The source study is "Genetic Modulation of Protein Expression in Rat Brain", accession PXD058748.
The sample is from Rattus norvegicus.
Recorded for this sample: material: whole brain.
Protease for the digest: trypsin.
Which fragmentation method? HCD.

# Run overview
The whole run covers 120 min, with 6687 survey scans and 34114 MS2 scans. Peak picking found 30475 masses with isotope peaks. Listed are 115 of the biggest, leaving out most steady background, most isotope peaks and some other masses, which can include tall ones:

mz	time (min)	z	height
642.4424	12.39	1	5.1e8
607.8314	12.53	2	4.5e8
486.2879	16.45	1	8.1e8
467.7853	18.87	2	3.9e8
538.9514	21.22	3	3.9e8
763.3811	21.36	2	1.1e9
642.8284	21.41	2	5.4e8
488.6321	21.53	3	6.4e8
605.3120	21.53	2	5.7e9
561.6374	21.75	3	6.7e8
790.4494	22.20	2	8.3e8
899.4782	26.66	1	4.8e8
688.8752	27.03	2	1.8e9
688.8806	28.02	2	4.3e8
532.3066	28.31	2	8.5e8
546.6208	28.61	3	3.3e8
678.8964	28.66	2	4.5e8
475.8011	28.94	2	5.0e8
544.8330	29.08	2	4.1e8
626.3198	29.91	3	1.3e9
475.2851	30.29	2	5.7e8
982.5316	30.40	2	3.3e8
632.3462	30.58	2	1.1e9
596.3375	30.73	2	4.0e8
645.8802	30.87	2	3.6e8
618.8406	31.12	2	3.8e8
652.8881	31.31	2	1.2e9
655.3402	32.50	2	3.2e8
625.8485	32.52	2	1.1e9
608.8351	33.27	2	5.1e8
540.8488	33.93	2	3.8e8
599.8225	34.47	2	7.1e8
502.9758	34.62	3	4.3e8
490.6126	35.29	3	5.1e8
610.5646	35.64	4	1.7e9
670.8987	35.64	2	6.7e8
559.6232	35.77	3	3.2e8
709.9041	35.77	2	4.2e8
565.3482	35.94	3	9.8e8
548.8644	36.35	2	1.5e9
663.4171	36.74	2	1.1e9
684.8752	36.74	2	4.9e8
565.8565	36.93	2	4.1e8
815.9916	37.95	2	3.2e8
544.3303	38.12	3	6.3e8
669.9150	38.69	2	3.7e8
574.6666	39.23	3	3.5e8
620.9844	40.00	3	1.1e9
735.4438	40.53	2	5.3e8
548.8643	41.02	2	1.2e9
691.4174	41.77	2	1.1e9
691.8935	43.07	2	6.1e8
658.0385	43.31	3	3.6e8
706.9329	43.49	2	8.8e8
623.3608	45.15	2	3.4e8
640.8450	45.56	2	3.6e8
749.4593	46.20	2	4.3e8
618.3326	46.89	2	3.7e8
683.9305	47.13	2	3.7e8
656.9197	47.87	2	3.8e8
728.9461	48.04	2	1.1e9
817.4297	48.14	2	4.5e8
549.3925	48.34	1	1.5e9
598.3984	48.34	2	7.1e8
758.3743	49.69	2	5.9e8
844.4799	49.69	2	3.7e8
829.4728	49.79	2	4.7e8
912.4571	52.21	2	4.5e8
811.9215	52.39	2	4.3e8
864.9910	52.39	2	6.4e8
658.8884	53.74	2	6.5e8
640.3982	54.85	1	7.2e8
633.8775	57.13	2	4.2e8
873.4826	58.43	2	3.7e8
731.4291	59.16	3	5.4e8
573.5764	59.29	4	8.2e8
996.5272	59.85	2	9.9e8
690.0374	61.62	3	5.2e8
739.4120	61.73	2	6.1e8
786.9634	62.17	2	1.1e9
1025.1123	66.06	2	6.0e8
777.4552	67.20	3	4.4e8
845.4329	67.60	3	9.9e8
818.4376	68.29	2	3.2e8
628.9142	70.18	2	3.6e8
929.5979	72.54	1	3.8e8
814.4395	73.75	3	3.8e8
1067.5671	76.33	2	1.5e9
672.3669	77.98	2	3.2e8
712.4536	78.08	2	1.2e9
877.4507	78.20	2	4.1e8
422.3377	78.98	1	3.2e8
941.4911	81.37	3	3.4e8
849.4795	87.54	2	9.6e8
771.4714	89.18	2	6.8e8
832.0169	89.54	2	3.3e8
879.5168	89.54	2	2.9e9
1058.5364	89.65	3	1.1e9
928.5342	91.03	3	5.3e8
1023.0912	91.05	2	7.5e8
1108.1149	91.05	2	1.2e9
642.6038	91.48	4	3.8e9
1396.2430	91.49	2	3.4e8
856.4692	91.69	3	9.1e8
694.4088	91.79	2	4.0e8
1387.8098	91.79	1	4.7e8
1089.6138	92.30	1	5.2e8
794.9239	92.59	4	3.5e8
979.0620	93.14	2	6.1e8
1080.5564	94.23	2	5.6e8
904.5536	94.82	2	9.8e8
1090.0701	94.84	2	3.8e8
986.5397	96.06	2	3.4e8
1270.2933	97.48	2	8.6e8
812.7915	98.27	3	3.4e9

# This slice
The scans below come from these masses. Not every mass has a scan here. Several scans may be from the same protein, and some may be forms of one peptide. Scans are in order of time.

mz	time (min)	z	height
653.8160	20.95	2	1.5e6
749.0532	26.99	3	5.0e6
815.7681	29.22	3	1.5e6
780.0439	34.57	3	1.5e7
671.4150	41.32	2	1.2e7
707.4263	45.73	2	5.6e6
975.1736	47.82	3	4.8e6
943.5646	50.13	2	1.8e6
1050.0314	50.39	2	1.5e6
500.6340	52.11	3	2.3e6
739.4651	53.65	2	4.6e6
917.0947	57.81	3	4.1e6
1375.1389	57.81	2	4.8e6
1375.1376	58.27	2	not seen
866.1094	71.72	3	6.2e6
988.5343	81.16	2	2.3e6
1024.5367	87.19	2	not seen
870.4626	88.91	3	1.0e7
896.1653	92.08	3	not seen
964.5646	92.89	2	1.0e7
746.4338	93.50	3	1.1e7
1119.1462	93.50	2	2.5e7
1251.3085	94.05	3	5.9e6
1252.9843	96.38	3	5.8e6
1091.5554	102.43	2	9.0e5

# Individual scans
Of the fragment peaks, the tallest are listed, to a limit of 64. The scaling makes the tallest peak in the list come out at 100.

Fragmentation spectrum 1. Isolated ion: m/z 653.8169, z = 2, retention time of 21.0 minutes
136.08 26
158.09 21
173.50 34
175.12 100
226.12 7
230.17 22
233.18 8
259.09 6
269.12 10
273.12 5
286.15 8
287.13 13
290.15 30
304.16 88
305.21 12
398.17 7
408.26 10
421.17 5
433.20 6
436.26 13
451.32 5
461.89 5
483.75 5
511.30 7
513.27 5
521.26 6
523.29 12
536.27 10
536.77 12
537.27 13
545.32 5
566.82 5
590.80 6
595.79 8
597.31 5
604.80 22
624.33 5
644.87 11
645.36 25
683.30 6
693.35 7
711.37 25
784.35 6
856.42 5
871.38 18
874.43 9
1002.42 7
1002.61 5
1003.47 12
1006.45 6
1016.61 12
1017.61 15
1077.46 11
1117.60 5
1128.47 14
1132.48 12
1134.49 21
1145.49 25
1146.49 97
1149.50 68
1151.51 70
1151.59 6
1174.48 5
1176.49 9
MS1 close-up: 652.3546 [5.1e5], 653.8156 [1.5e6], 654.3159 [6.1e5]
Likeliest peptide: (tmtpro)-MSTSYEER (99%)
Marked peaks: Imm-Y at 136.08, y1-NH3 at 158.09, y1 at 175.12, y2-H2O at 286.15, y2-NH3 at 287.13, y2 at 304.16, cleaved tag at 305.21, a1 at 408.26, y3 at 433.20, b1 at 436.26, b2 at 523.29, b3 at 624.33, y5 at 683.30, b4-H2O at 693.35, b4 at 711.37, y6 at 784.35, b5-H2O at 856.42, y7 at 871.38, b5 at 874.43, b6 at 1003.47

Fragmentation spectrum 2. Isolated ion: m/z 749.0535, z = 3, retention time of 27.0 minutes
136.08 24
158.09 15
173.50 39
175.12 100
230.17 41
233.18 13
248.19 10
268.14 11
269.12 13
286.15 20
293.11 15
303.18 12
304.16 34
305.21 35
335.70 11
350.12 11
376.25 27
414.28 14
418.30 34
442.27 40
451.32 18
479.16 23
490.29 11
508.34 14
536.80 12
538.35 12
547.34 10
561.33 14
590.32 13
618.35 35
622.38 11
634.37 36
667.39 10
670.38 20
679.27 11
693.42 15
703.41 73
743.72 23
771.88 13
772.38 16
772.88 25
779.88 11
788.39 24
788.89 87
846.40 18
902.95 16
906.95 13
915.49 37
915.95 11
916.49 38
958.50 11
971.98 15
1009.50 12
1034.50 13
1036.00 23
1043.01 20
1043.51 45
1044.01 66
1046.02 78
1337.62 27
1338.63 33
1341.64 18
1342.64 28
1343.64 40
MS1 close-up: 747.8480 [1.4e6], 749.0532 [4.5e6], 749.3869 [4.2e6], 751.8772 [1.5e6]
Likeliest peptide: (tmtpro)-HLDSSSNERPDISSIQR (90%)
Marked peaks: y1-NH3 at 158.09, y1 at 175.12, y2-NH3 at 286.15, y2 at 303.18, cleaved tag at 305.21, b3++ at 335.70, a1 at 414.28, b1 at 442.27, y5 at 590.32, b3 at 670.38, y6 at 703.41, b11++ at 771.88, b11++ iso1 at 772.38, b11++ iso2 at 772.88, y14-NH3++ at 779.88, y14++ at 788.39, y8 at 915.49, y8 iso1 at 916.49

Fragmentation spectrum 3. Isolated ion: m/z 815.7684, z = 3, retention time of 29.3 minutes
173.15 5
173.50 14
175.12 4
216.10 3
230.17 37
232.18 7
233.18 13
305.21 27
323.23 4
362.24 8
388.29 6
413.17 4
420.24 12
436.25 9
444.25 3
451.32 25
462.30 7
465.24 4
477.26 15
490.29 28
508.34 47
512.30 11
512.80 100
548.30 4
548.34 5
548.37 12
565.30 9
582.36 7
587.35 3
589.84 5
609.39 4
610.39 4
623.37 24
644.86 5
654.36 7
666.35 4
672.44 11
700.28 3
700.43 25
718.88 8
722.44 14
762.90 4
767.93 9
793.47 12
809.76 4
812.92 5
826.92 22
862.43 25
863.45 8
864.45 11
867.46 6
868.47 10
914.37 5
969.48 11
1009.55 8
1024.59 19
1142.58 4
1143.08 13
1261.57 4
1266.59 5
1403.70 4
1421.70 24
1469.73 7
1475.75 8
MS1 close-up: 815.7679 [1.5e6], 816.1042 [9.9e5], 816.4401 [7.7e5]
Likeliest peptide: (tmtpro)-GDK(tmtpro)DPGEESEAVDGK(tmtpro) (99%)
Marked peaks: cleaved tag at 305.21, b1 at 362.24, internal PGEE at 413.17, y1 at 451.32, b2 at 477.26, y2 at 508.34, b4++ at 512.80, internal DK(tmtpro) at 548.34, b6++ at 589.84, y3 at 623.37, b7++ at 654.36, b8++ at 718.88, y4 at 722.44, y5 at 793.47, precursor-H2O+++ at 809.76, b10++ at 826.92, b11++ at 862.43, b13++ at 969.48, y7 at 1009.55, b4 at 1024.59, y11-H2O at 1403.70, y11 at 1421.70

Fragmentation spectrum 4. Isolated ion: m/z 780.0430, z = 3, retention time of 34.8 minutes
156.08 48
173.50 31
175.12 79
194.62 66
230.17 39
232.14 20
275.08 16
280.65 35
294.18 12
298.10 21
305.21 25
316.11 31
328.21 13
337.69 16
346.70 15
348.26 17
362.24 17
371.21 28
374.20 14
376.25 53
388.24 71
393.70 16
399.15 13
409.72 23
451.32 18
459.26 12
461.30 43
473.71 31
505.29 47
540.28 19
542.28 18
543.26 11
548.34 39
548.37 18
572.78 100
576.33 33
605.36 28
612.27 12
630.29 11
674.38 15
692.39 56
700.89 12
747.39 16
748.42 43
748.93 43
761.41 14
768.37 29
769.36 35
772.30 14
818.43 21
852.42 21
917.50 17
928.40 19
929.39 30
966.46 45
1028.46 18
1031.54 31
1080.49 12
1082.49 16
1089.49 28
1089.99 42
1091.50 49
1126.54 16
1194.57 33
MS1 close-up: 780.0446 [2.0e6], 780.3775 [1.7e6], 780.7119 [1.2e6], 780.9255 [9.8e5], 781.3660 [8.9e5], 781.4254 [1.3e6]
Likeliest peptide: (tmtpro)-GVSGSC(cam)NIDVVC(cam)PEGDGRR (99%)
Marked peaks: y1 at 175.12, y3++ at 194.62, internal C(cam)N at 275.08, y5++ at 280.65, cleaved tag at 305.21, b1 at 362.24, y3-NH3 at 371.21, y3 at 388.24, y7++ at 393.70, internal PEGD at 399.15, b2 at 461.30, y8++ at 473.71, y5-H2O at 542.28, y5-NH3 at 543.26, b3 at 548.34, y10++ at 572.78, b4 at 605.36, internal PEGDGR at 612.27, y11++ at 630.29, b5-H2O at 674.38, b5 at 692.39, y7-H2O at 768.37, y7-NH3 at 769.36, b6 at 852.42, y8-H2O at 928.40, y8-NH3 at 929.39, b7 at 966.46, y9-NH3 at 1028.46, y10-H2O at 1126.54, b9 at 1194.57

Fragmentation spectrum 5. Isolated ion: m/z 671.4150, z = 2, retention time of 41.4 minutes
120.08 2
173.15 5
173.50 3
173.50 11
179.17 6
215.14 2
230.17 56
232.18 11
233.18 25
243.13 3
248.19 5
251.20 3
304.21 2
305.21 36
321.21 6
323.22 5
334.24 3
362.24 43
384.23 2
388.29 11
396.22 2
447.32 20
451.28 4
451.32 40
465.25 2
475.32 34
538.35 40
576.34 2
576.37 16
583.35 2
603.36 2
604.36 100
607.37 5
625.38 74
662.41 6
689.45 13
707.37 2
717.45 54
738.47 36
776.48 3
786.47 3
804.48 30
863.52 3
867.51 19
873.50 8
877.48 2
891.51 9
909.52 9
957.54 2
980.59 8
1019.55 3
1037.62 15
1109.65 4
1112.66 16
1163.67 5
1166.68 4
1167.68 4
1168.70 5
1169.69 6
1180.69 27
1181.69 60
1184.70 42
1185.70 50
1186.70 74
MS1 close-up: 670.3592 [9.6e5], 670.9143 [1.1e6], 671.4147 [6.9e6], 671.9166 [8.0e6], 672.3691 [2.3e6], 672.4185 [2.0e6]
Likeliest peptide: (tmtpro)-GLEISSK(tmtpro) (99%)
Marked peaks: internal LE-CO at 215.14, internal LE at 243.13, cleaved tag at 305.21, a1 at 334.24, b1 at 362.24, a2 at 447.32, y1 at 451.32, b2 at 475.32, y2 at 538.35, a3 at 576.37, b3 at 604.36, y3-H2O at 607.37, y3 at 625.38, precursor-H2O++ at 662.41, a4 at 689.45, b4 at 717.45, y4 at 738.47, a5 at 776.48, b5-H2O at 786.47, b5 at 804.48, a6 at 863.52, y5 at 867.51, b6-H2O at 873.50, b6 at 891.51, y6 at 980.59

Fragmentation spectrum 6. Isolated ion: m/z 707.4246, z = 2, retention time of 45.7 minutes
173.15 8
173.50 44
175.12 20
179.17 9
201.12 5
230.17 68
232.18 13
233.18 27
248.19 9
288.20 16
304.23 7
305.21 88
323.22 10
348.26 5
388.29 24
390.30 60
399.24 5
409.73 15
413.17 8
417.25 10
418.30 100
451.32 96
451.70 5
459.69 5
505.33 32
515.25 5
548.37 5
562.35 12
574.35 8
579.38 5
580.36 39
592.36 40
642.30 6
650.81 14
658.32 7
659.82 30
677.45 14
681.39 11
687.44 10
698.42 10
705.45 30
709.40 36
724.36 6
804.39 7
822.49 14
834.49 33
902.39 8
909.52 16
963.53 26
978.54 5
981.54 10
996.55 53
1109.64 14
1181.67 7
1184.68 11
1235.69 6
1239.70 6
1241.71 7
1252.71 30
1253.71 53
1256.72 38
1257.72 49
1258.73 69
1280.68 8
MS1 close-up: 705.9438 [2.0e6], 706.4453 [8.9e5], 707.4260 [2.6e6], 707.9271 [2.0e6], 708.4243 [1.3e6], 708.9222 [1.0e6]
Likeliest peptide: (tmtpro)-LSSIEEK(tmtpro) (65%) / (tmtpro)-SLSIEEK(tmtpro) (10%)
The order of two neighbouring residues is in doubt.
Marked peaks (top candidate): internal SI at 201.12, cleaved tag at 305.21, a1 at 390.30, b1 at 418.30, y1 at 451.32, b2 at 505.33, y2-H2O at 562.35, b3-H2O at 574.35, y2 at 580.36, b3 at 592.36, a4 at 677.45, b4-H2O at 687.44, precursor-H2O++ at 698.42, b4 at 705.45, y3 at 709.40, y4 at 822.49, b5 at 834.49, y5 at 909.52, b6 at 963.53, y6-H2O at 978.54, y6 at 996.55

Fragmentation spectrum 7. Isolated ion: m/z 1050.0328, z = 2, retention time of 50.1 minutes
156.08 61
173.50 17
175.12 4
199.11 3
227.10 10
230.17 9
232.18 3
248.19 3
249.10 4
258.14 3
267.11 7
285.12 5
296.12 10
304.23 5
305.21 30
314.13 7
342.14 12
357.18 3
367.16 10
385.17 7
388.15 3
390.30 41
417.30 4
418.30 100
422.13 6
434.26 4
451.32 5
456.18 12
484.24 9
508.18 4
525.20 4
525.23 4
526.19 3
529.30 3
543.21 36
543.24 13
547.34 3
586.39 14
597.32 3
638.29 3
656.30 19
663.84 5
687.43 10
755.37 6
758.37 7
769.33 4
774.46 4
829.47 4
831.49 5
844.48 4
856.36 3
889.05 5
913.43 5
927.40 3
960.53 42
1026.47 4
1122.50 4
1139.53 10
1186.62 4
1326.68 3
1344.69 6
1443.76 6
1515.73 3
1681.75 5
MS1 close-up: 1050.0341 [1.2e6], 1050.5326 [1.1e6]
Likeliest peptide: (tmtpro)-LPATSGEPESAVISNGEH (99%)
Marked peaks: y1 at 156.08, internal EP-CO at 199.11, internal EP at 227.10, internal SAV at 258.14, y2-H2O at 267.11, y2 at 285.12, internal PES-H2O at 296.12, cleaved tag at 305.21, internal PES at 314.13, y3 at 342.14, internal PATS at 357.18, internal PESA at 385.17, internal SNGE at 388.15, a1 at 390.30, b1 at 418.30, y4 at 456.18, internal PESAV at 484.24, y5-H2O at 525.20, y5-NH3 at 526.19, y5 at 543.21, internal PATSGE at 543.24, b3 at 586.39, internal PESAVI at 597.32, y6-H2O at 638.29, y6 at 656.30, b4 at 687.43, y7 at 755.37, b5 at 774.46, b6 at 831.49, y9 at 913.43, b7 at 960.53, y11-NH3 at 1122.50, y11 at 1139.53, b9 at 1186.62, b11-H2O at 1326.68, b11 at 1344.69, b12 at 1443.76, y17 at 1681.75

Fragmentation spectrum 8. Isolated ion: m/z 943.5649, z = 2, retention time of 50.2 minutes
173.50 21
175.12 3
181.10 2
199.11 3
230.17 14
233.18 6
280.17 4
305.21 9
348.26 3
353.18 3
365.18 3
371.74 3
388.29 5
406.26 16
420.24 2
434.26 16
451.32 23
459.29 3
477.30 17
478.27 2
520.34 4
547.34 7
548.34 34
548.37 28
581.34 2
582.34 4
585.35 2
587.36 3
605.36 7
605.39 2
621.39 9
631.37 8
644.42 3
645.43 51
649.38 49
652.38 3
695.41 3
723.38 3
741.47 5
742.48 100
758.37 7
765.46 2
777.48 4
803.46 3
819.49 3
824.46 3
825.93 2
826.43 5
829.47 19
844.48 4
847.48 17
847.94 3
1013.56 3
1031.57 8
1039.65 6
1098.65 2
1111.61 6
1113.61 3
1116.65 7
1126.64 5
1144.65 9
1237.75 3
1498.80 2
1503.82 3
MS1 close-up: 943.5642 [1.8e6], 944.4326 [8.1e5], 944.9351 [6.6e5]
Likeliest peptide: (tmtpro)-TAATPTPSLPPPK(tmtpro) (99%)
Marked peaks: internal TP-H2O at 181.10, internal TP at 199.11, cleaved tag at 305.21, b1 at 406.26, y1 at 451.32, b2-H2O at 459.29, b2 at 477.30, a3 at 520.34, b3 at 548.34, y2 at 548.37, a4 at 621.39, b4-H2O at 631.37, y3 at 645.43, b4 at 649.38, y4 at 742.48, a6 at 819.49, b6-H2O at 829.47, b6 at 847.48, b8-H2O at 1013.56, b8 at 1031.57, y7 at 1039.65, a9 at 1116.65, b9-H2O at 1126.64, b9 at 1144.65, y9 at 1237.75

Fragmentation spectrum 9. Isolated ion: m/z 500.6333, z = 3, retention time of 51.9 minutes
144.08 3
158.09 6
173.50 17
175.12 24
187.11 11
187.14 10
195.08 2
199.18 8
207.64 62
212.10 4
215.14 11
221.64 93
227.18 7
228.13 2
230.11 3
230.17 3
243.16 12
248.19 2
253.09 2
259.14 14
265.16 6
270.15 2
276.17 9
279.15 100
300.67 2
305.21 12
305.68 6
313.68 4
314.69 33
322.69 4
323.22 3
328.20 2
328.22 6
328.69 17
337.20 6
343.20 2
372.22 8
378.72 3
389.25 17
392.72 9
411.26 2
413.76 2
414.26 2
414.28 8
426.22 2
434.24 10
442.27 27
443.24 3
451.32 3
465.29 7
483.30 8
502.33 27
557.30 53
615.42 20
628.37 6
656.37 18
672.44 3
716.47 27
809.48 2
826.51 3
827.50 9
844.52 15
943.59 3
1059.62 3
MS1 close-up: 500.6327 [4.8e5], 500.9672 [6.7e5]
Likeliest peptide: (tmtpro)-HDVQTLLLTR (99%)
Marked peaks: y1-NH3 at 158.09, y1 at 175.12, internal TL-CO at 187.14, internal LL-CO at 199.18, internal QT-H2O at 212.10, internal TL at 215.14, b1++ at 221.64, internal LL at 227.18, internal VQ at 228.13, internal QT at 230.11, y2-NH3 at 259.14, b2-H2O++ at 270.15, y2 at 276.17, b2++ at 279.15, cleaved tag at 305.21, internal TLL at 328.22, b3++ at 328.69, internal QTL at 343.20, y3-NH3 at 372.22, y3 at 389.25, b4++ at 392.72, y7-H2O++ at 413.76, a1 at 414.28, b5-H2O++ at 434.24, b1 at 442.27, b5++ at 443.24, y4 at 502.33, b2 at 557.30, y5 at 615.42, a3 at 628.37, b3 at 656.37, y6 at 716.47, y7-H2O at 826.51, y7-NH3 at 827.50, y7 at 844.52, y8 at 943.59

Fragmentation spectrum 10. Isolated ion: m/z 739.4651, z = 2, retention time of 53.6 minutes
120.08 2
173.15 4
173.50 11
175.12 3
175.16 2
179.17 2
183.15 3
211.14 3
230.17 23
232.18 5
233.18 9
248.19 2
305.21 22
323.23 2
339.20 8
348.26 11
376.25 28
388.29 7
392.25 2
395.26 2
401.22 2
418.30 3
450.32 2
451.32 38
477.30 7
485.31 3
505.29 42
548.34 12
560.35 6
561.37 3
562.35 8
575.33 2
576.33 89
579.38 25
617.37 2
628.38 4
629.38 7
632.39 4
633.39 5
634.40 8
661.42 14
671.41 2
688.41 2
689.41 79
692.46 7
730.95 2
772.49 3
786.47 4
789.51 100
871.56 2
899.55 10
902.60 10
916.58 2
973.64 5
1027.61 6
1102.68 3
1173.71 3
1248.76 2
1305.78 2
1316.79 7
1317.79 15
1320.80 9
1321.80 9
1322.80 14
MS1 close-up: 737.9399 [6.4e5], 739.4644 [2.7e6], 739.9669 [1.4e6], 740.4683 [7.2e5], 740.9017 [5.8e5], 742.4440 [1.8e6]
Likeliest peptide: (tmtpro)-AEALPLQK(tmtpro) (99%)
Marked peaks: internal LP-CO at 183.15, internal LP at 211.14, cleaved tag at 305.21, internal PLQ at 339.20, a1 at 348.26, b1 at 376.25, y4++ at 395.26, y1 at 451.32, a2 at 477.30, b2 at 505.29, a3 at 548.34, y2-H2O at 561.37, y2-NH3 at 562.35, b3 at 576.33, y2 at 579.38, a4 at 661.42, b4-H2O at 671.41, b4 at 689.41, y3 at 692.46, precursor-NH3++ at 730.95, y4-NH3 at 772.49, b5 at 786.47, y4 at 789.51, a6 at 871.56, b6 at 899.55, y5 at 902.60, y6 at 973.64, b7 at 1027.61, y7 at 1102.68

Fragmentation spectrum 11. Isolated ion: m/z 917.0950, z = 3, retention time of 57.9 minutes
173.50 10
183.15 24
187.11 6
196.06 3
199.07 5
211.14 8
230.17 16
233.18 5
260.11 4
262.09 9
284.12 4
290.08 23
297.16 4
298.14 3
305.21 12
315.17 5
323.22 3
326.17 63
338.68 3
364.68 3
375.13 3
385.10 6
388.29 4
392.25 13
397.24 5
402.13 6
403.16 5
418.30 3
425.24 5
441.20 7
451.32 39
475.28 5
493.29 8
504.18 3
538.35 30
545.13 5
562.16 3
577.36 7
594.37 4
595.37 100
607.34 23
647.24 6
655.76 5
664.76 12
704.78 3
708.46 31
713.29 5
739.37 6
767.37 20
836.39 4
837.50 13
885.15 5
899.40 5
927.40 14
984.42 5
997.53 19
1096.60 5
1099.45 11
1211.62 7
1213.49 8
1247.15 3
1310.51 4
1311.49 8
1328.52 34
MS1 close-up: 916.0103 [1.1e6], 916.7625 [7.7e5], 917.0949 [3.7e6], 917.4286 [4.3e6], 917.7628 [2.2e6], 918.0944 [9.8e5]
Likeliest peptide: (tmtpro)-STNC(cam)C(cam)GDNDPIDVC(cam)EIGSK(tmtpro) (99%)
Marked peaks: internal PI-CO at 183.15, internal PI at 211.14, internal VC(cam) at 260.11, internal C(cam)E-CO at 262.09, internal C(cam)E at 290.08, cleaved tag at 305.21, internal DPI at 326.17, internal DVC(cam) at 375.13, b1 at 392.25, internal GDND at 402.13, internal C(cam)EI at 403.16, internal PIDV at 425.24, internal DPID at 441.20, y1 at 451.32, b2-H2O at 475.28, b2 at 493.29, internal DVC(cam)E at 504.18, y2 at 538.35, y3-H2O at 577.36, y3 at 595.37, b3 at 607.34, y4 at 708.46, a4 at 739.37, b4 at 767.37, y5 at 837.50, a5 at 899.40, b5 at 927.40, b6 at 984.42, y6 at 997.53, y7 at 1096.60, b7 at 1099.45, y8 at 1211.62, b8 at 1213.49, b9-H2O at 1310.51, b9-NH3 at 1311.49, b9 at 1328.52

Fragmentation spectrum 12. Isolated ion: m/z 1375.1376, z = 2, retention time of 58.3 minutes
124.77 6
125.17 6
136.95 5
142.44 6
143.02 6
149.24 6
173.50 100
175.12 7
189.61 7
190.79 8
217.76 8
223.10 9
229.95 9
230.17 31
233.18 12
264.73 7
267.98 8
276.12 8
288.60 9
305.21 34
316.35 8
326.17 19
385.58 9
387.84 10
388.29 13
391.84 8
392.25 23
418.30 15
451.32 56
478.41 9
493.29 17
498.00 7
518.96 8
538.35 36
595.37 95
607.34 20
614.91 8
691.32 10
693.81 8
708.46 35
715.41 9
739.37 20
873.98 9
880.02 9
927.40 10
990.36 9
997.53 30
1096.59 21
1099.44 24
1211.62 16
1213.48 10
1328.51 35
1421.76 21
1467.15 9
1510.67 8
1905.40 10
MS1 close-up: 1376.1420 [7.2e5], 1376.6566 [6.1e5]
Same neutral mass as scan 11, at another charge and at about the same time. The peaks in common include scan 11's b9, y1, y2, y3, y4, y6, y7 and y8.
Likeliest peptide: (tmtpro)-STNC(cam)C(cam)GDNDPIDVC(cam)EIGSK(tmtpro) (99%)
Marked peaks: cleaved tag at 305.21, internal DPI at 326.17, b1 at 392.25, y1 at 451.32, b2 at 493.29, y2 at 538.35, y3 at 595.37, b3 at 607.34, y4 at 708.46, b5 at 927.40, y6 at 997.53, y7 at 1096.59, b7 at 1099.44, y8 at 1211.62, b8 at 1213.48, b9 at 1328.51, y10 at 1421.76

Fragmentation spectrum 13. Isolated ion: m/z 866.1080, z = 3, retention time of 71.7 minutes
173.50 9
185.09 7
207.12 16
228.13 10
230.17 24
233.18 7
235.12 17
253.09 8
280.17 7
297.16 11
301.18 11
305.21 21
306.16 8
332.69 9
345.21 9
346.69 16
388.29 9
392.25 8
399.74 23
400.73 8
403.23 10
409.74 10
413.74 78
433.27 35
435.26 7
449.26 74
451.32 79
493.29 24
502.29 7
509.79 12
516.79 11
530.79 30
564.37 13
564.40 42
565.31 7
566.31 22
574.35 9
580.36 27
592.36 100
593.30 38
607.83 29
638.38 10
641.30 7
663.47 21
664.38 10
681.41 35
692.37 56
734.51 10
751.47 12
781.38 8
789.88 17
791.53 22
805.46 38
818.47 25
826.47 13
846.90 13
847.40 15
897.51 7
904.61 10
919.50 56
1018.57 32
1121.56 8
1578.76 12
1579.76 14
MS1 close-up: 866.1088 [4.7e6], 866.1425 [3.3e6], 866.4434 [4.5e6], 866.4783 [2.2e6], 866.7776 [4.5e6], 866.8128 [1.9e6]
Likeliest peptide: (tmtpro)-QC(cam)VINVPSLC(cam)GMDHTEK(tmtpro) (99%)
Marked peaks: cleaved tag at 305.21, y3-NH3++ at 332.69, y4-H2O++ at 400.73, y4++ at 409.74, b1 at 433.27, y1 at 451.32, a2 at 565.31, y2 at 580.36, b2 at 593.30, y8++ at 641.30, a3 at 664.38, y3 at 681.41, b3 at 692.37, y11++ at 789.88, b4 at 805.46, y4 at 818.47, b5 at 919.50, b6 at 1018.57, y7 at 1121.56, y11 at 1578.76, y11 iso1 at 1579.76
Further peaks fit a co-eluting peptide: (tmtpro)-STVPHAYATANC(cam)DLGAVLK(tmtpro) [z=3] - b2 at 493.29, y2 at 564.40, b3 at 592.36, y3 at 663.47, y4 at 734.51, y5 at 791.53, b5 at 826.47, b6 at 897.51, y6 at 904.61

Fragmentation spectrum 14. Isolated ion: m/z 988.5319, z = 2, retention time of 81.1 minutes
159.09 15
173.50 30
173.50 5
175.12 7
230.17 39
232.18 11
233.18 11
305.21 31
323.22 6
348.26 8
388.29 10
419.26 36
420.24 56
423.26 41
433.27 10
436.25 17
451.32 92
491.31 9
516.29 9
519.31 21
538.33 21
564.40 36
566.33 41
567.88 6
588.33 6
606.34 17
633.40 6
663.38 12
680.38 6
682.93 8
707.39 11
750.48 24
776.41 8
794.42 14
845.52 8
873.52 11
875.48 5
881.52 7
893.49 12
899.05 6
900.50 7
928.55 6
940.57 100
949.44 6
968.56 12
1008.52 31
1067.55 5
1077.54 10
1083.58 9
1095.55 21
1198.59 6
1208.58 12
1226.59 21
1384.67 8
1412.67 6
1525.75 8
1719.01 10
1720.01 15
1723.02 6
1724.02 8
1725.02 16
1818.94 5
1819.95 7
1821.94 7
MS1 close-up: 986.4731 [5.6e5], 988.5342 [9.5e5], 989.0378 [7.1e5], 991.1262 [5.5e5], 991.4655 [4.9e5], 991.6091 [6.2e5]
Likeliest peptide: (tmtpro)-DVSTSVDSMWIK(tmtpro) (99%)
Marked peaks: Imm-W at 159.09, cleaved tag at 305.21, b1 at 420.24, y1 at 451.32, a2 at 491.31, b2 at 519.31, y2 at 564.40, b3-H2O at 588.33, b3 at 606.34, b4 at 707.39, y3 at 750.48, b5-H2O at 776.41, b5 at 794.42, b6-H2O at 875.48, y4 at 881.52, b6 at 893.49, y5 at 968.56, b7 at 1008.52, a8 at 1067.55, b8-H2O at 1077.54, y6 at 1083.58, b8 at 1095.55, a9 at 1198.59, b9-H2O at 1208.58, b9 at 1226.59, a10 at 1384.67, b10 at 1412.67, b11 at 1525.75

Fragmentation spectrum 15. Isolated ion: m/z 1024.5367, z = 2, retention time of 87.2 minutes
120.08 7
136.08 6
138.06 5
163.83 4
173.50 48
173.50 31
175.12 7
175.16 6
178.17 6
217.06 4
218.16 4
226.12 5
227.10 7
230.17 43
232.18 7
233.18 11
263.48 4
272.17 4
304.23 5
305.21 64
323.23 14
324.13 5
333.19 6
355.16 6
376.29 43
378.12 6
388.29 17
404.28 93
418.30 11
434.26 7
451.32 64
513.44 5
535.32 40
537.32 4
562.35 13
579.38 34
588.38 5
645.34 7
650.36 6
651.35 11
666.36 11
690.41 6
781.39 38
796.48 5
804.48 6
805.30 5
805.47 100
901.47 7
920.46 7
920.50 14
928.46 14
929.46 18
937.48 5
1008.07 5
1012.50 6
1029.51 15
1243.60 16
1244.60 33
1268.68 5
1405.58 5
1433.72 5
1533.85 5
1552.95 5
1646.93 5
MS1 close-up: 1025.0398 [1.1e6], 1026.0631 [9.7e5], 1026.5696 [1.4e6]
Likeliest peptide: (tmtpro)-VMMDFTVDPEQK(tmtpro) (99%)
Marked peaks: Imm-F at 120.08, internal PE at 227.10, cleaved tag at 305.21, internal PEQ at 355.16, a1 at 376.29, internal MMD at 378.12, b1 at 404.28, y1 at 451.32, b2 at 535.32, y2-NH3 at 562.35, y2 at 579.38, b3 at 666.36, y3-H2O at 690.41, b4 at 781.39, y4 at 805.47, y5 at 920.50, b5 at 928.46, b6 at 1029.51, b8 at 1243.60

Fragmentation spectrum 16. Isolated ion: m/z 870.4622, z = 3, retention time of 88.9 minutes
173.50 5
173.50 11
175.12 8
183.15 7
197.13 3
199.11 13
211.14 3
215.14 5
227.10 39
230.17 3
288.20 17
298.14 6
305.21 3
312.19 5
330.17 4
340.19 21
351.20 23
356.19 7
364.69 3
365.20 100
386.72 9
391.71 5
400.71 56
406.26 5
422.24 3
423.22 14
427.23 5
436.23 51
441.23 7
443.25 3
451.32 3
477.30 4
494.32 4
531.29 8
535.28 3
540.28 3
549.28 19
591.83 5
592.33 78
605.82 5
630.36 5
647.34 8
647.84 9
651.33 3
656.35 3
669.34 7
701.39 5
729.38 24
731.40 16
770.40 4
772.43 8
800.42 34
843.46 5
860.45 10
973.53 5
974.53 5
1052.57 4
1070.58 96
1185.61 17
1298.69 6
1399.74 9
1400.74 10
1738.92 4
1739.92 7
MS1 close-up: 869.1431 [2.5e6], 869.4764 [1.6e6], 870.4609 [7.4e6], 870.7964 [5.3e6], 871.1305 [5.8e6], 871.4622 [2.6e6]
Likeliest peptide: (tmtpro)-TADHAAPEITLDPLETVGGEIR (99%)
Marked peaks: y1 at 175.12, internal PL-CO at 183.15, internal IT-H2O at 197.13, internal PE-CO at 199.11, internal PL at 211.14, internal IT at 215.14, internal PE at 227.10, y2 at 288.20, internal APE at 298.14, cleaved tag at 305.21, internal TLD at 330.17, internal PEI at 340.19, b4-H2O++ at 356.19, b4++ at 365.20, b5-H2O++ at 391.71, b5++ at 400.71, b1 at 406.26, b6-H2O++ at 427.23, b6++ at 436.23, internal PEIT at 441.23, internal ITLD at 443.25, b2 at 477.30, y5 at 531.29, b8-H2O++ at 540.28, b8++ at 549.28, b3 at 592.33, b9++ at 605.82, y6 at 630.36, b10-H2O++ at 647.34, b10-H2O++ iso1 at 647.84, b10++ at 656.35, internal PEITLD at 669.34, a4 at 701.39, b4 at 729.38, y7 at 731.40, b12++ at 770.40, a5 at 772.43, b5 at 800.42, y8 at 860.45, y9 at 973.53, y9 iso1 at 974.53, y10-H2O at 1052.57, y10 at 1070.58, y11 at 1185.61, y12 at 1298.69, y13 at 1399.74, y13 iso1 at 1400.74, y16 at 1738.92, y16 iso1 at 1739.92

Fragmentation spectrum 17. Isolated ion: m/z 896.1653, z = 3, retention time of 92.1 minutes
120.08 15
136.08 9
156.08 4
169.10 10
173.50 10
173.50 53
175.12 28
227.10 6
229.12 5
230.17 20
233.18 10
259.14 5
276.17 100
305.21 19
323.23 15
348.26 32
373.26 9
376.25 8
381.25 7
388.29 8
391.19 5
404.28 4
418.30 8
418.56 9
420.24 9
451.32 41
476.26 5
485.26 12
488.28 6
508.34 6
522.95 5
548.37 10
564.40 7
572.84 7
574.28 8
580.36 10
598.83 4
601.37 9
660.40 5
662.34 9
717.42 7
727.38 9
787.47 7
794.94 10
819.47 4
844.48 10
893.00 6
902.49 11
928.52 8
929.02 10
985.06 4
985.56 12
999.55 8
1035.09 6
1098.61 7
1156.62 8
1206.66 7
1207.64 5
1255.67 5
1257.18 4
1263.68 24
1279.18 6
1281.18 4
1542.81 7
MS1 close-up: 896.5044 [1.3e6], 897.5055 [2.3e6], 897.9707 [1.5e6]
Likeliest peptide: (tmtpro)-AGGLGGLGTRPAFEVPAIVVEDTR (99%)
Marked peaks: Imm-F at 120.08, y1 at 175.12, y2-NH3 at 259.14, y2 at 276.17, cleaved tag at 305.21, a1 at 348.26, b1 at 376.25, internal VPAI at 381.25, y3 at 391.19, b10++ at 572.84, b5 at 660.40, b6 at 717.42, b14++ at 794.94, b15++ at 844.48, b16++ at 893.00, y8 at 902.49, b17++ at 928.52, b17++ iso1 at 929.02, b18++ at 985.06, y9 at 999.55, y10 at 1098.61, y14 at 1542.81

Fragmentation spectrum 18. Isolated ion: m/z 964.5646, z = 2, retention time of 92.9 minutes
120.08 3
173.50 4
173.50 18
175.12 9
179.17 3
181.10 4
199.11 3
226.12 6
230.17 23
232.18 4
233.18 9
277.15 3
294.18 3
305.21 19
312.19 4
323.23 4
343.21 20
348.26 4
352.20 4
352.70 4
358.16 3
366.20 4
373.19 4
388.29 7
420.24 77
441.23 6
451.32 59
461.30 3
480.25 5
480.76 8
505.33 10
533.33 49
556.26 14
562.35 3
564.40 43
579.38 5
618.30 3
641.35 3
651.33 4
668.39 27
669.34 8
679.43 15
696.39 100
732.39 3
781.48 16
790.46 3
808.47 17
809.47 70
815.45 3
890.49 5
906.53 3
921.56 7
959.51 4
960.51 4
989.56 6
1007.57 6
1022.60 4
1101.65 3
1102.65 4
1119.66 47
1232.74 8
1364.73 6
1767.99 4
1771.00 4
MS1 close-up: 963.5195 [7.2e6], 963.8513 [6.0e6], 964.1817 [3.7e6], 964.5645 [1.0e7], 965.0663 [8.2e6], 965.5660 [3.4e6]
Likeliest peptide: (tmtpro)-DLYLPTIEDIK(tmtpro) (99%)
Marked peaks: internal PT-H2O at 181.10, internal PT at 199.11, internal LY at 277.15, internal LPT-H2O at 294.18, cleaved tag at 305.21, internal LPT at 312.19, internal IED at 358.16, b1 at 420.24, internal PTIE at 441.23, y1 at 451.32, a2 at 505.33, b2 at 533.33, internal PTIED at 556.26, y2 at 564.40, a3 at 668.39, internal PTIEDI at 669.34, y3 at 679.43, b3 at 696.39, a4 at 781.48, y4-H2O at 790.46, y4 at 808.47, b4 at 809.47, b5 at 906.53, y5 at 921.56, b6-H2O at 989.56, b6 at 1007.57, y6 at 1022.60, y7-H2O at 1101.65, b7-H2O at 1102.65, y7 at 1119.66, y8 at 1232.74, b9 at 1364.73

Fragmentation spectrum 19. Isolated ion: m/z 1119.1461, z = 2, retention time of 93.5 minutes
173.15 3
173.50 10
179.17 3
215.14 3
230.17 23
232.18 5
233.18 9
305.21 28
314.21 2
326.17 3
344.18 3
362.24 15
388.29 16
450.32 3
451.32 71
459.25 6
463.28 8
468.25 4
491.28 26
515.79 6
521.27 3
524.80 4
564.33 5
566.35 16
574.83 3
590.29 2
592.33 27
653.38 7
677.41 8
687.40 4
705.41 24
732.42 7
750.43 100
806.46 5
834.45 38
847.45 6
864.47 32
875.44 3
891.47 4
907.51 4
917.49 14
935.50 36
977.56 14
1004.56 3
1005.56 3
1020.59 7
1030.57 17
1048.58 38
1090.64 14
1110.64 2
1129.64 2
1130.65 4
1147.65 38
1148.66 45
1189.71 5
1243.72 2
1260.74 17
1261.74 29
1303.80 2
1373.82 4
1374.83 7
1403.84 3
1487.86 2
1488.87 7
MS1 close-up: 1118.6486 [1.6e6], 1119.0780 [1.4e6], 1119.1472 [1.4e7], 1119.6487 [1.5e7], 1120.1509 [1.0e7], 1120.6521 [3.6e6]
Likeliest peptide: (tmtpro)-GETLETLVLLNPSDK(tmtpro) (99%)
Marked peaks: internal TL at 215.14, cleaved tag at 305.21, internal TLV at 314.21, internal ETL-H2O at 326.17, internal ETL at 344.18, b1 at 362.24, y1 at 451.32, a2 at 463.28, b2 at 491.28, a3 at 564.33, y2 at 566.35, b3 at 592.33, y3 at 653.38, a4 at 677.41, b4-H2O at 687.40, b4 at 705.41, y4-H2O at 732.42, y4 at 750.43, a5 at 806.46, b5 at 834.45, y5-NH3 at 847.45, y5 at 864.47, a6 at 907.51, b6-H2O at 917.49, b6 at 935.50, y6 at 977.56, a7 at 1020.59, b7-H2O at 1030.57, b7 at 1048.58, y7 at 1090.64, precursor-NH3++ at 1110.64, b8-H2O at 1129.64, b8 at 1147.65, b8 iso1 at 1148.66, y8 at 1189.71, b9 at 1260.74, b10 at 1373.82, b10 iso1 at 1374.83, y10 at 1403.84, b11 at 1487.86

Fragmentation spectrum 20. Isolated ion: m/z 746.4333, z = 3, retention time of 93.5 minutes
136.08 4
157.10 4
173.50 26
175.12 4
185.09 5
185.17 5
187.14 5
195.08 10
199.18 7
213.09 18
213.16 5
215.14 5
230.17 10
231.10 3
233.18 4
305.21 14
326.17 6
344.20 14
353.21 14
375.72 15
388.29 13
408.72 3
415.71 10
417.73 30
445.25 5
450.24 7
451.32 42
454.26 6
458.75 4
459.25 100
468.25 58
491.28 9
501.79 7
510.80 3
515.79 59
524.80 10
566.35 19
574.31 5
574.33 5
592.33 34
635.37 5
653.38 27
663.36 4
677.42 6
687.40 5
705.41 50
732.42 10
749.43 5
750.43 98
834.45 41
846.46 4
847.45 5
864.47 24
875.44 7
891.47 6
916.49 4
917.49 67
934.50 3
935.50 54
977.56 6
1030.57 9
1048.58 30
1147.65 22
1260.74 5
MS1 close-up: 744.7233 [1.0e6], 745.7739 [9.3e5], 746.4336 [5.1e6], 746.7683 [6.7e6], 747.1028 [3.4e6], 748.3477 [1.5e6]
Same neutral mass as scan 19, at another charge and at about the same time. Shared peaks include scan 19's b8, b9, y1, y2, y3, y4, y5 and y6.
Likeliest peptide: (tmtpro)-GETLETLVLLNPSDK(tmtpro) (99%)
Marked peaks: internal PS-CO at 157.10, internal PS at 185.09, internal LV-CO at 185.17, internal TL-CO at 187.14, internal ET-H2O at 213.09, internal LV at 213.16, internal TL at 215.14, internal ET at 231.10, cleaved tag at 305.21, y4++ at 375.72, y1 at 451.32, b2 at 491.28, y2 at 566.35, b3-H2O at 574.31, b3 at 592.33, y3-H2O at 635.37, y3 at 653.38, a4 at 677.42, b4-H2O at 687.40, b4 at 705.41, y4-H2O at 732.42, y4 at 750.43, b5 at 834.45, y5-H2O at 846.46, y5-NH3 at 847.45, y5 at 864.47, b6-H2O at 917.49, b6 at 935.50, y6 at 977.56, b7-H2O at 1030.57, b7 at 1048.58, b8 at 1147.65, b9 at 1260.74

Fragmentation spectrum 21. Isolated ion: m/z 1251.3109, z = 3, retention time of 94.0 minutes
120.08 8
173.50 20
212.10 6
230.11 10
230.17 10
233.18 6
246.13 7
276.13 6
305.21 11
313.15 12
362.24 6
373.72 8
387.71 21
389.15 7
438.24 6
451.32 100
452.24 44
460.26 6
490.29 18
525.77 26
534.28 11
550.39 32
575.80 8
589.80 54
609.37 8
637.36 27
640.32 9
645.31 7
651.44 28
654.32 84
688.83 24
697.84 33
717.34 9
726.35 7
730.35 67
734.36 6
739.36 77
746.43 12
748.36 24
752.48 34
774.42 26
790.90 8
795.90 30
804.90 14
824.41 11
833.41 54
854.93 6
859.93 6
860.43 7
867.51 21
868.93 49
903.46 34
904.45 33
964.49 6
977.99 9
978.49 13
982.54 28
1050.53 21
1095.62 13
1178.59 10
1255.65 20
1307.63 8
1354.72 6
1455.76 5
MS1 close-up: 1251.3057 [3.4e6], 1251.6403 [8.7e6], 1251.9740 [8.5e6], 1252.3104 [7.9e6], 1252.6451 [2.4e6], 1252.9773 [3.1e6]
Likeliest peptide: (tmtpro)-GQFHEFQESTIGAAFLTQTVC(cam)LDDTTVK(tmtpro) (99%)
Marked peaks: Imm-F at 120.08, internal TQ-H2O at 212.10, internal TQ at 230.11, internal QF at 276.13, cleaved tag at 305.21, b1 at 362.24, b4++ at 387.71, internal C(cam)LD at 389.15, y1 at 451.32, b5++ at 452.24, b2 at 490.29, b6++ at 525.77, y2 at 550.39, b7++ at 589.80, a3 at 609.37, b3 at 637.36, b8-H2O++ at 645.31, y3 at 651.44, b8++ at 654.32, b9-H2O++ at 688.83, b9++ at 697.84, b10-H2O++ at 739.36, a4 at 746.43, b10++ at 748.36, y4 at 752.48, b4 at 774.42, b11-H2O++ at 795.90, b11++ at 804.90, b12-H2O++ at 824.41, b12++ at 833.41, b13-H2O++ at 859.93, b13-H2O++ iso1 at 860.43, y5 at 867.51, b13++ at 868.93, b5 at 903.46, b14++ at 904.45, b15++ at 977.99, b15++ iso1 at 978.49, y6 at 982.54, b6 at 1050.53, y7 at 1095.62, b7 at 1178.59, y8 at 1255.65, b8 at 1307.63, y9 at 1354.72, y10 at 1455.76

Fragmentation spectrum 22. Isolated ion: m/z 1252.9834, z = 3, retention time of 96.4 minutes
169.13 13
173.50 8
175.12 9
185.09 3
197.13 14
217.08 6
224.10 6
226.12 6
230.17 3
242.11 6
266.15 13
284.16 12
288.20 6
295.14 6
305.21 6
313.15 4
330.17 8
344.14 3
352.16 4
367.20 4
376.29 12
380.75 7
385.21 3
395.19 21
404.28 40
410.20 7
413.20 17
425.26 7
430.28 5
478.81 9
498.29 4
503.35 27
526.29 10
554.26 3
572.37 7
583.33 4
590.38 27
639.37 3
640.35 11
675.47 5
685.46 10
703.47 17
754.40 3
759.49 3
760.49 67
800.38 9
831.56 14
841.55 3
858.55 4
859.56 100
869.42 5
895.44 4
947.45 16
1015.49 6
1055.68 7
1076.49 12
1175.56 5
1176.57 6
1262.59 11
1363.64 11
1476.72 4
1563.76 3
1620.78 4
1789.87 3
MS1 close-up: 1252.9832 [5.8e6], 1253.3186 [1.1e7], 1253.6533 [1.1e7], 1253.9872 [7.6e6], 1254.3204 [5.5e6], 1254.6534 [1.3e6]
Likeliest peptide: (tmtpro)-VVSIGVPVSELLDDPSGPAGSLTSVEFC(cam)GGTHLR (99%)
Marked peaks: internal VP-CO at 169.13, y1 at 175.12, internal PS at 185.09, internal VP at 197.13, internal SE at 217.08, internal PSG-H2O at 224.10, internal GPA at 226.12, internal PSG at 242.11, internal PVS-H2O at 266.15, internal PVS at 284.16, y2 at 288.20, cleaved tag at 305.21, internal SGPA at 313.15, internal SEL at 330.17, internal LDD at 344.14, a1 at 376.29, b1 at 404.28, internal PSGPA at 410.20, internal PVSE at 413.20, y3 at 425.26, b2 at 503.35, internal PVSEL at 526.29, b3-H2O at 572.37, y5 at 583.33, b3 at 590.38, internal PVSELL at 639.37, y6 at 640.35, a4 at 675.47, b4-H2O at 685.46, b4 at 703.47, b5 at 760.49, y7 at 800.38, a6 at 831.56, b6-H2O at 841.55, b6 at 859.56, y8 at 947.45, y20++ at 1015.49, b8 at 1055.68, y9 at 1076.49, y10 at 1175.56, y10 iso1 at 1176.57, y11 at 1262.59, y12 at 1363.64, y13 at 1476.72, y14 at 1563.76, y15 at 1620.78

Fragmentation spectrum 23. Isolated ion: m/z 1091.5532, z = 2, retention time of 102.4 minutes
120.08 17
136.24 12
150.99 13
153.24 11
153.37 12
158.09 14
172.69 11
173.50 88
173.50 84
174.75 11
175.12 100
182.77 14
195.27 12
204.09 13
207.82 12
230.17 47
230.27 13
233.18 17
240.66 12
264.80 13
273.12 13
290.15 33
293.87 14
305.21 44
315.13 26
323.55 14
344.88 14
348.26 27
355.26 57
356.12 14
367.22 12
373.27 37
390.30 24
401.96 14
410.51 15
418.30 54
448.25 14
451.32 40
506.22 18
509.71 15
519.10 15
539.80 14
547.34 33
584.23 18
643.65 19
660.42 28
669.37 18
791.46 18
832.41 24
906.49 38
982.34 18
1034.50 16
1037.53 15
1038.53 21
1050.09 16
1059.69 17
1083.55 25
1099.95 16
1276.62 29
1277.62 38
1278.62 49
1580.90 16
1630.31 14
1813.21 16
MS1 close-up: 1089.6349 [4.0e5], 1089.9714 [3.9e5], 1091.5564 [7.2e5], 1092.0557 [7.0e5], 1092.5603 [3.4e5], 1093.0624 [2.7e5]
Likeliest peptide: (tmtpro)-LELMDMIAENVLSEDR (99%)
Marked peaks: y1-NH3 at 158.09, y1 at 175.12, y2-NH3 at 273.12, y2 at 290.15, cleaved tag at 305.21, internal AEN at 315.13, a1 at 390.30, b1 at 418.30, y4 at 506.22, b2 at 547.34, b3 at 660.42, b4 at 791.46, y7 at 832.41, b5 at 906.49, b6 at 1037.53, y11 at 1276.62, y11 iso1 at 1277.62, y11 iso2 at 1278.62

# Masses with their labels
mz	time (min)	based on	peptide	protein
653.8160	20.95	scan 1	(tmtpro)-MSTSYEER	Wdr7
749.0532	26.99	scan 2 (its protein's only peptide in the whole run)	(tmtpro)-HLDSSSNERPDISSIQR	Nt5c2 (rests on one peptide)
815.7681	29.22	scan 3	(tmtpro)-GDK(tmtpro)DPGEESEAVDGK(tmtpro)	Hectd4
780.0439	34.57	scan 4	(tmtpro)-GVSGSC(cam)NIDVVC(cam)PEGDGRR	Protease 1 (P15636) of Achromobacter lyticus, a contaminant
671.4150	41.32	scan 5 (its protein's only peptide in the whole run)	(tmtpro)-GLEISSK(tmtpro)	Trappc9 (rests on one peptide)
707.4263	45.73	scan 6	(tmtpro)-LSSIEEK(tmtpro) (uncertain)	-
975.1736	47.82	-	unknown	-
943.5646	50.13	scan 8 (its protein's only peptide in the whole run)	(tmtpro)-TAATPTPSLPPPK(tmtpro)	Mctp1 (rests on one peptide)
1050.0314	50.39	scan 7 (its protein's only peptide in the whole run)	(tmtpro)-LPATSGEPESAVISNGEH	Hmgcs1 (rests on one peptide)
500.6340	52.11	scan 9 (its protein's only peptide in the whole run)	(tmtpro)-HDVQTLLLTR	Samd9l (rests on one peptide)
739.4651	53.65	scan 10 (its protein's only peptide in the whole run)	(tmtpro)-AEALPLQK(tmtpro)	Itga6 (rests on one peptide)
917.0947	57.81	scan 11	(tmtpro)-STNC(cam)C(cam)GDNDPIDVC(cam)EIGSK(tmtpro)	Ppa2
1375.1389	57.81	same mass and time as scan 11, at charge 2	(tmtpro)-STNC(cam)C(cam)GDNDPIDVC(cam)EIGSK(tmtpro)	Ppa2
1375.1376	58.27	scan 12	(tmtpro)-STNC(cam)C(cam)GDNDPIDVC(cam)EIGSK(tmtpro)	Ppa2
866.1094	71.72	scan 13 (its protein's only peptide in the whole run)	(tmtpro)-QC(cam)VINVPSLC(cam)GMDHTEK(tmtpro)	Prkca (rests on one peptide)
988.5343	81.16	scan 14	(tmtpro)-DVSTSVDSMWIK(tmtpro)	Kit
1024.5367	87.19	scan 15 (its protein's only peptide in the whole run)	(tmtpro)-VMMDFTVDPEQK(tmtpro)	Ptcd3 (rests on one peptide)
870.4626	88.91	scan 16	(tmtpro)-TADHAAPEITLDPLETVGGEIR	Hectd4
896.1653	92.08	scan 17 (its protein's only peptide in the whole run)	(tmtpro)-AGGLGGLGTRPAFEVPAIVVEDTR	Gpr162 (rests on one peptide)
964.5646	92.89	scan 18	(tmtpro)-DLYLPTIEDIK(tmtpro)	Hectd4
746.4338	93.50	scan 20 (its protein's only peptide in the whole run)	(tmtpro)-GETLETLVLLNPSDK(tmtpro)	Map1s (rests on one peptide)
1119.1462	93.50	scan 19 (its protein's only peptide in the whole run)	(tmtpro)-GETLETLVLLNPSDK(tmtpro)	Map1s (rests on one peptide)
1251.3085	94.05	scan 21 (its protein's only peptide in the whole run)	(tmtpro)-GQFHEFQESTIGAAFLTQTVC(cam)LDDTTVK(tmtpro)	Rab5a (rests on one peptide)
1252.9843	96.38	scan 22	(tmtpro)-VVSIGVPVSELLDDPSGPAGSLTSVEFC(cam)GGTHLR	Aars1
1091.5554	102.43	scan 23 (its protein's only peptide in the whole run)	(tmtpro)-LELMDMIAENVLSEDR	Vps33a (rests on one peptide)

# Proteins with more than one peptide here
- Scans 3, 16 and 18: 3 peptides of HECT domain E3 ubiquitin protein ligase 4 (Hectd4, A0A8I5ZZM0). These scans cover residues 2025-2039, 2822-2832 and 4089-4110 of its 4506 residues.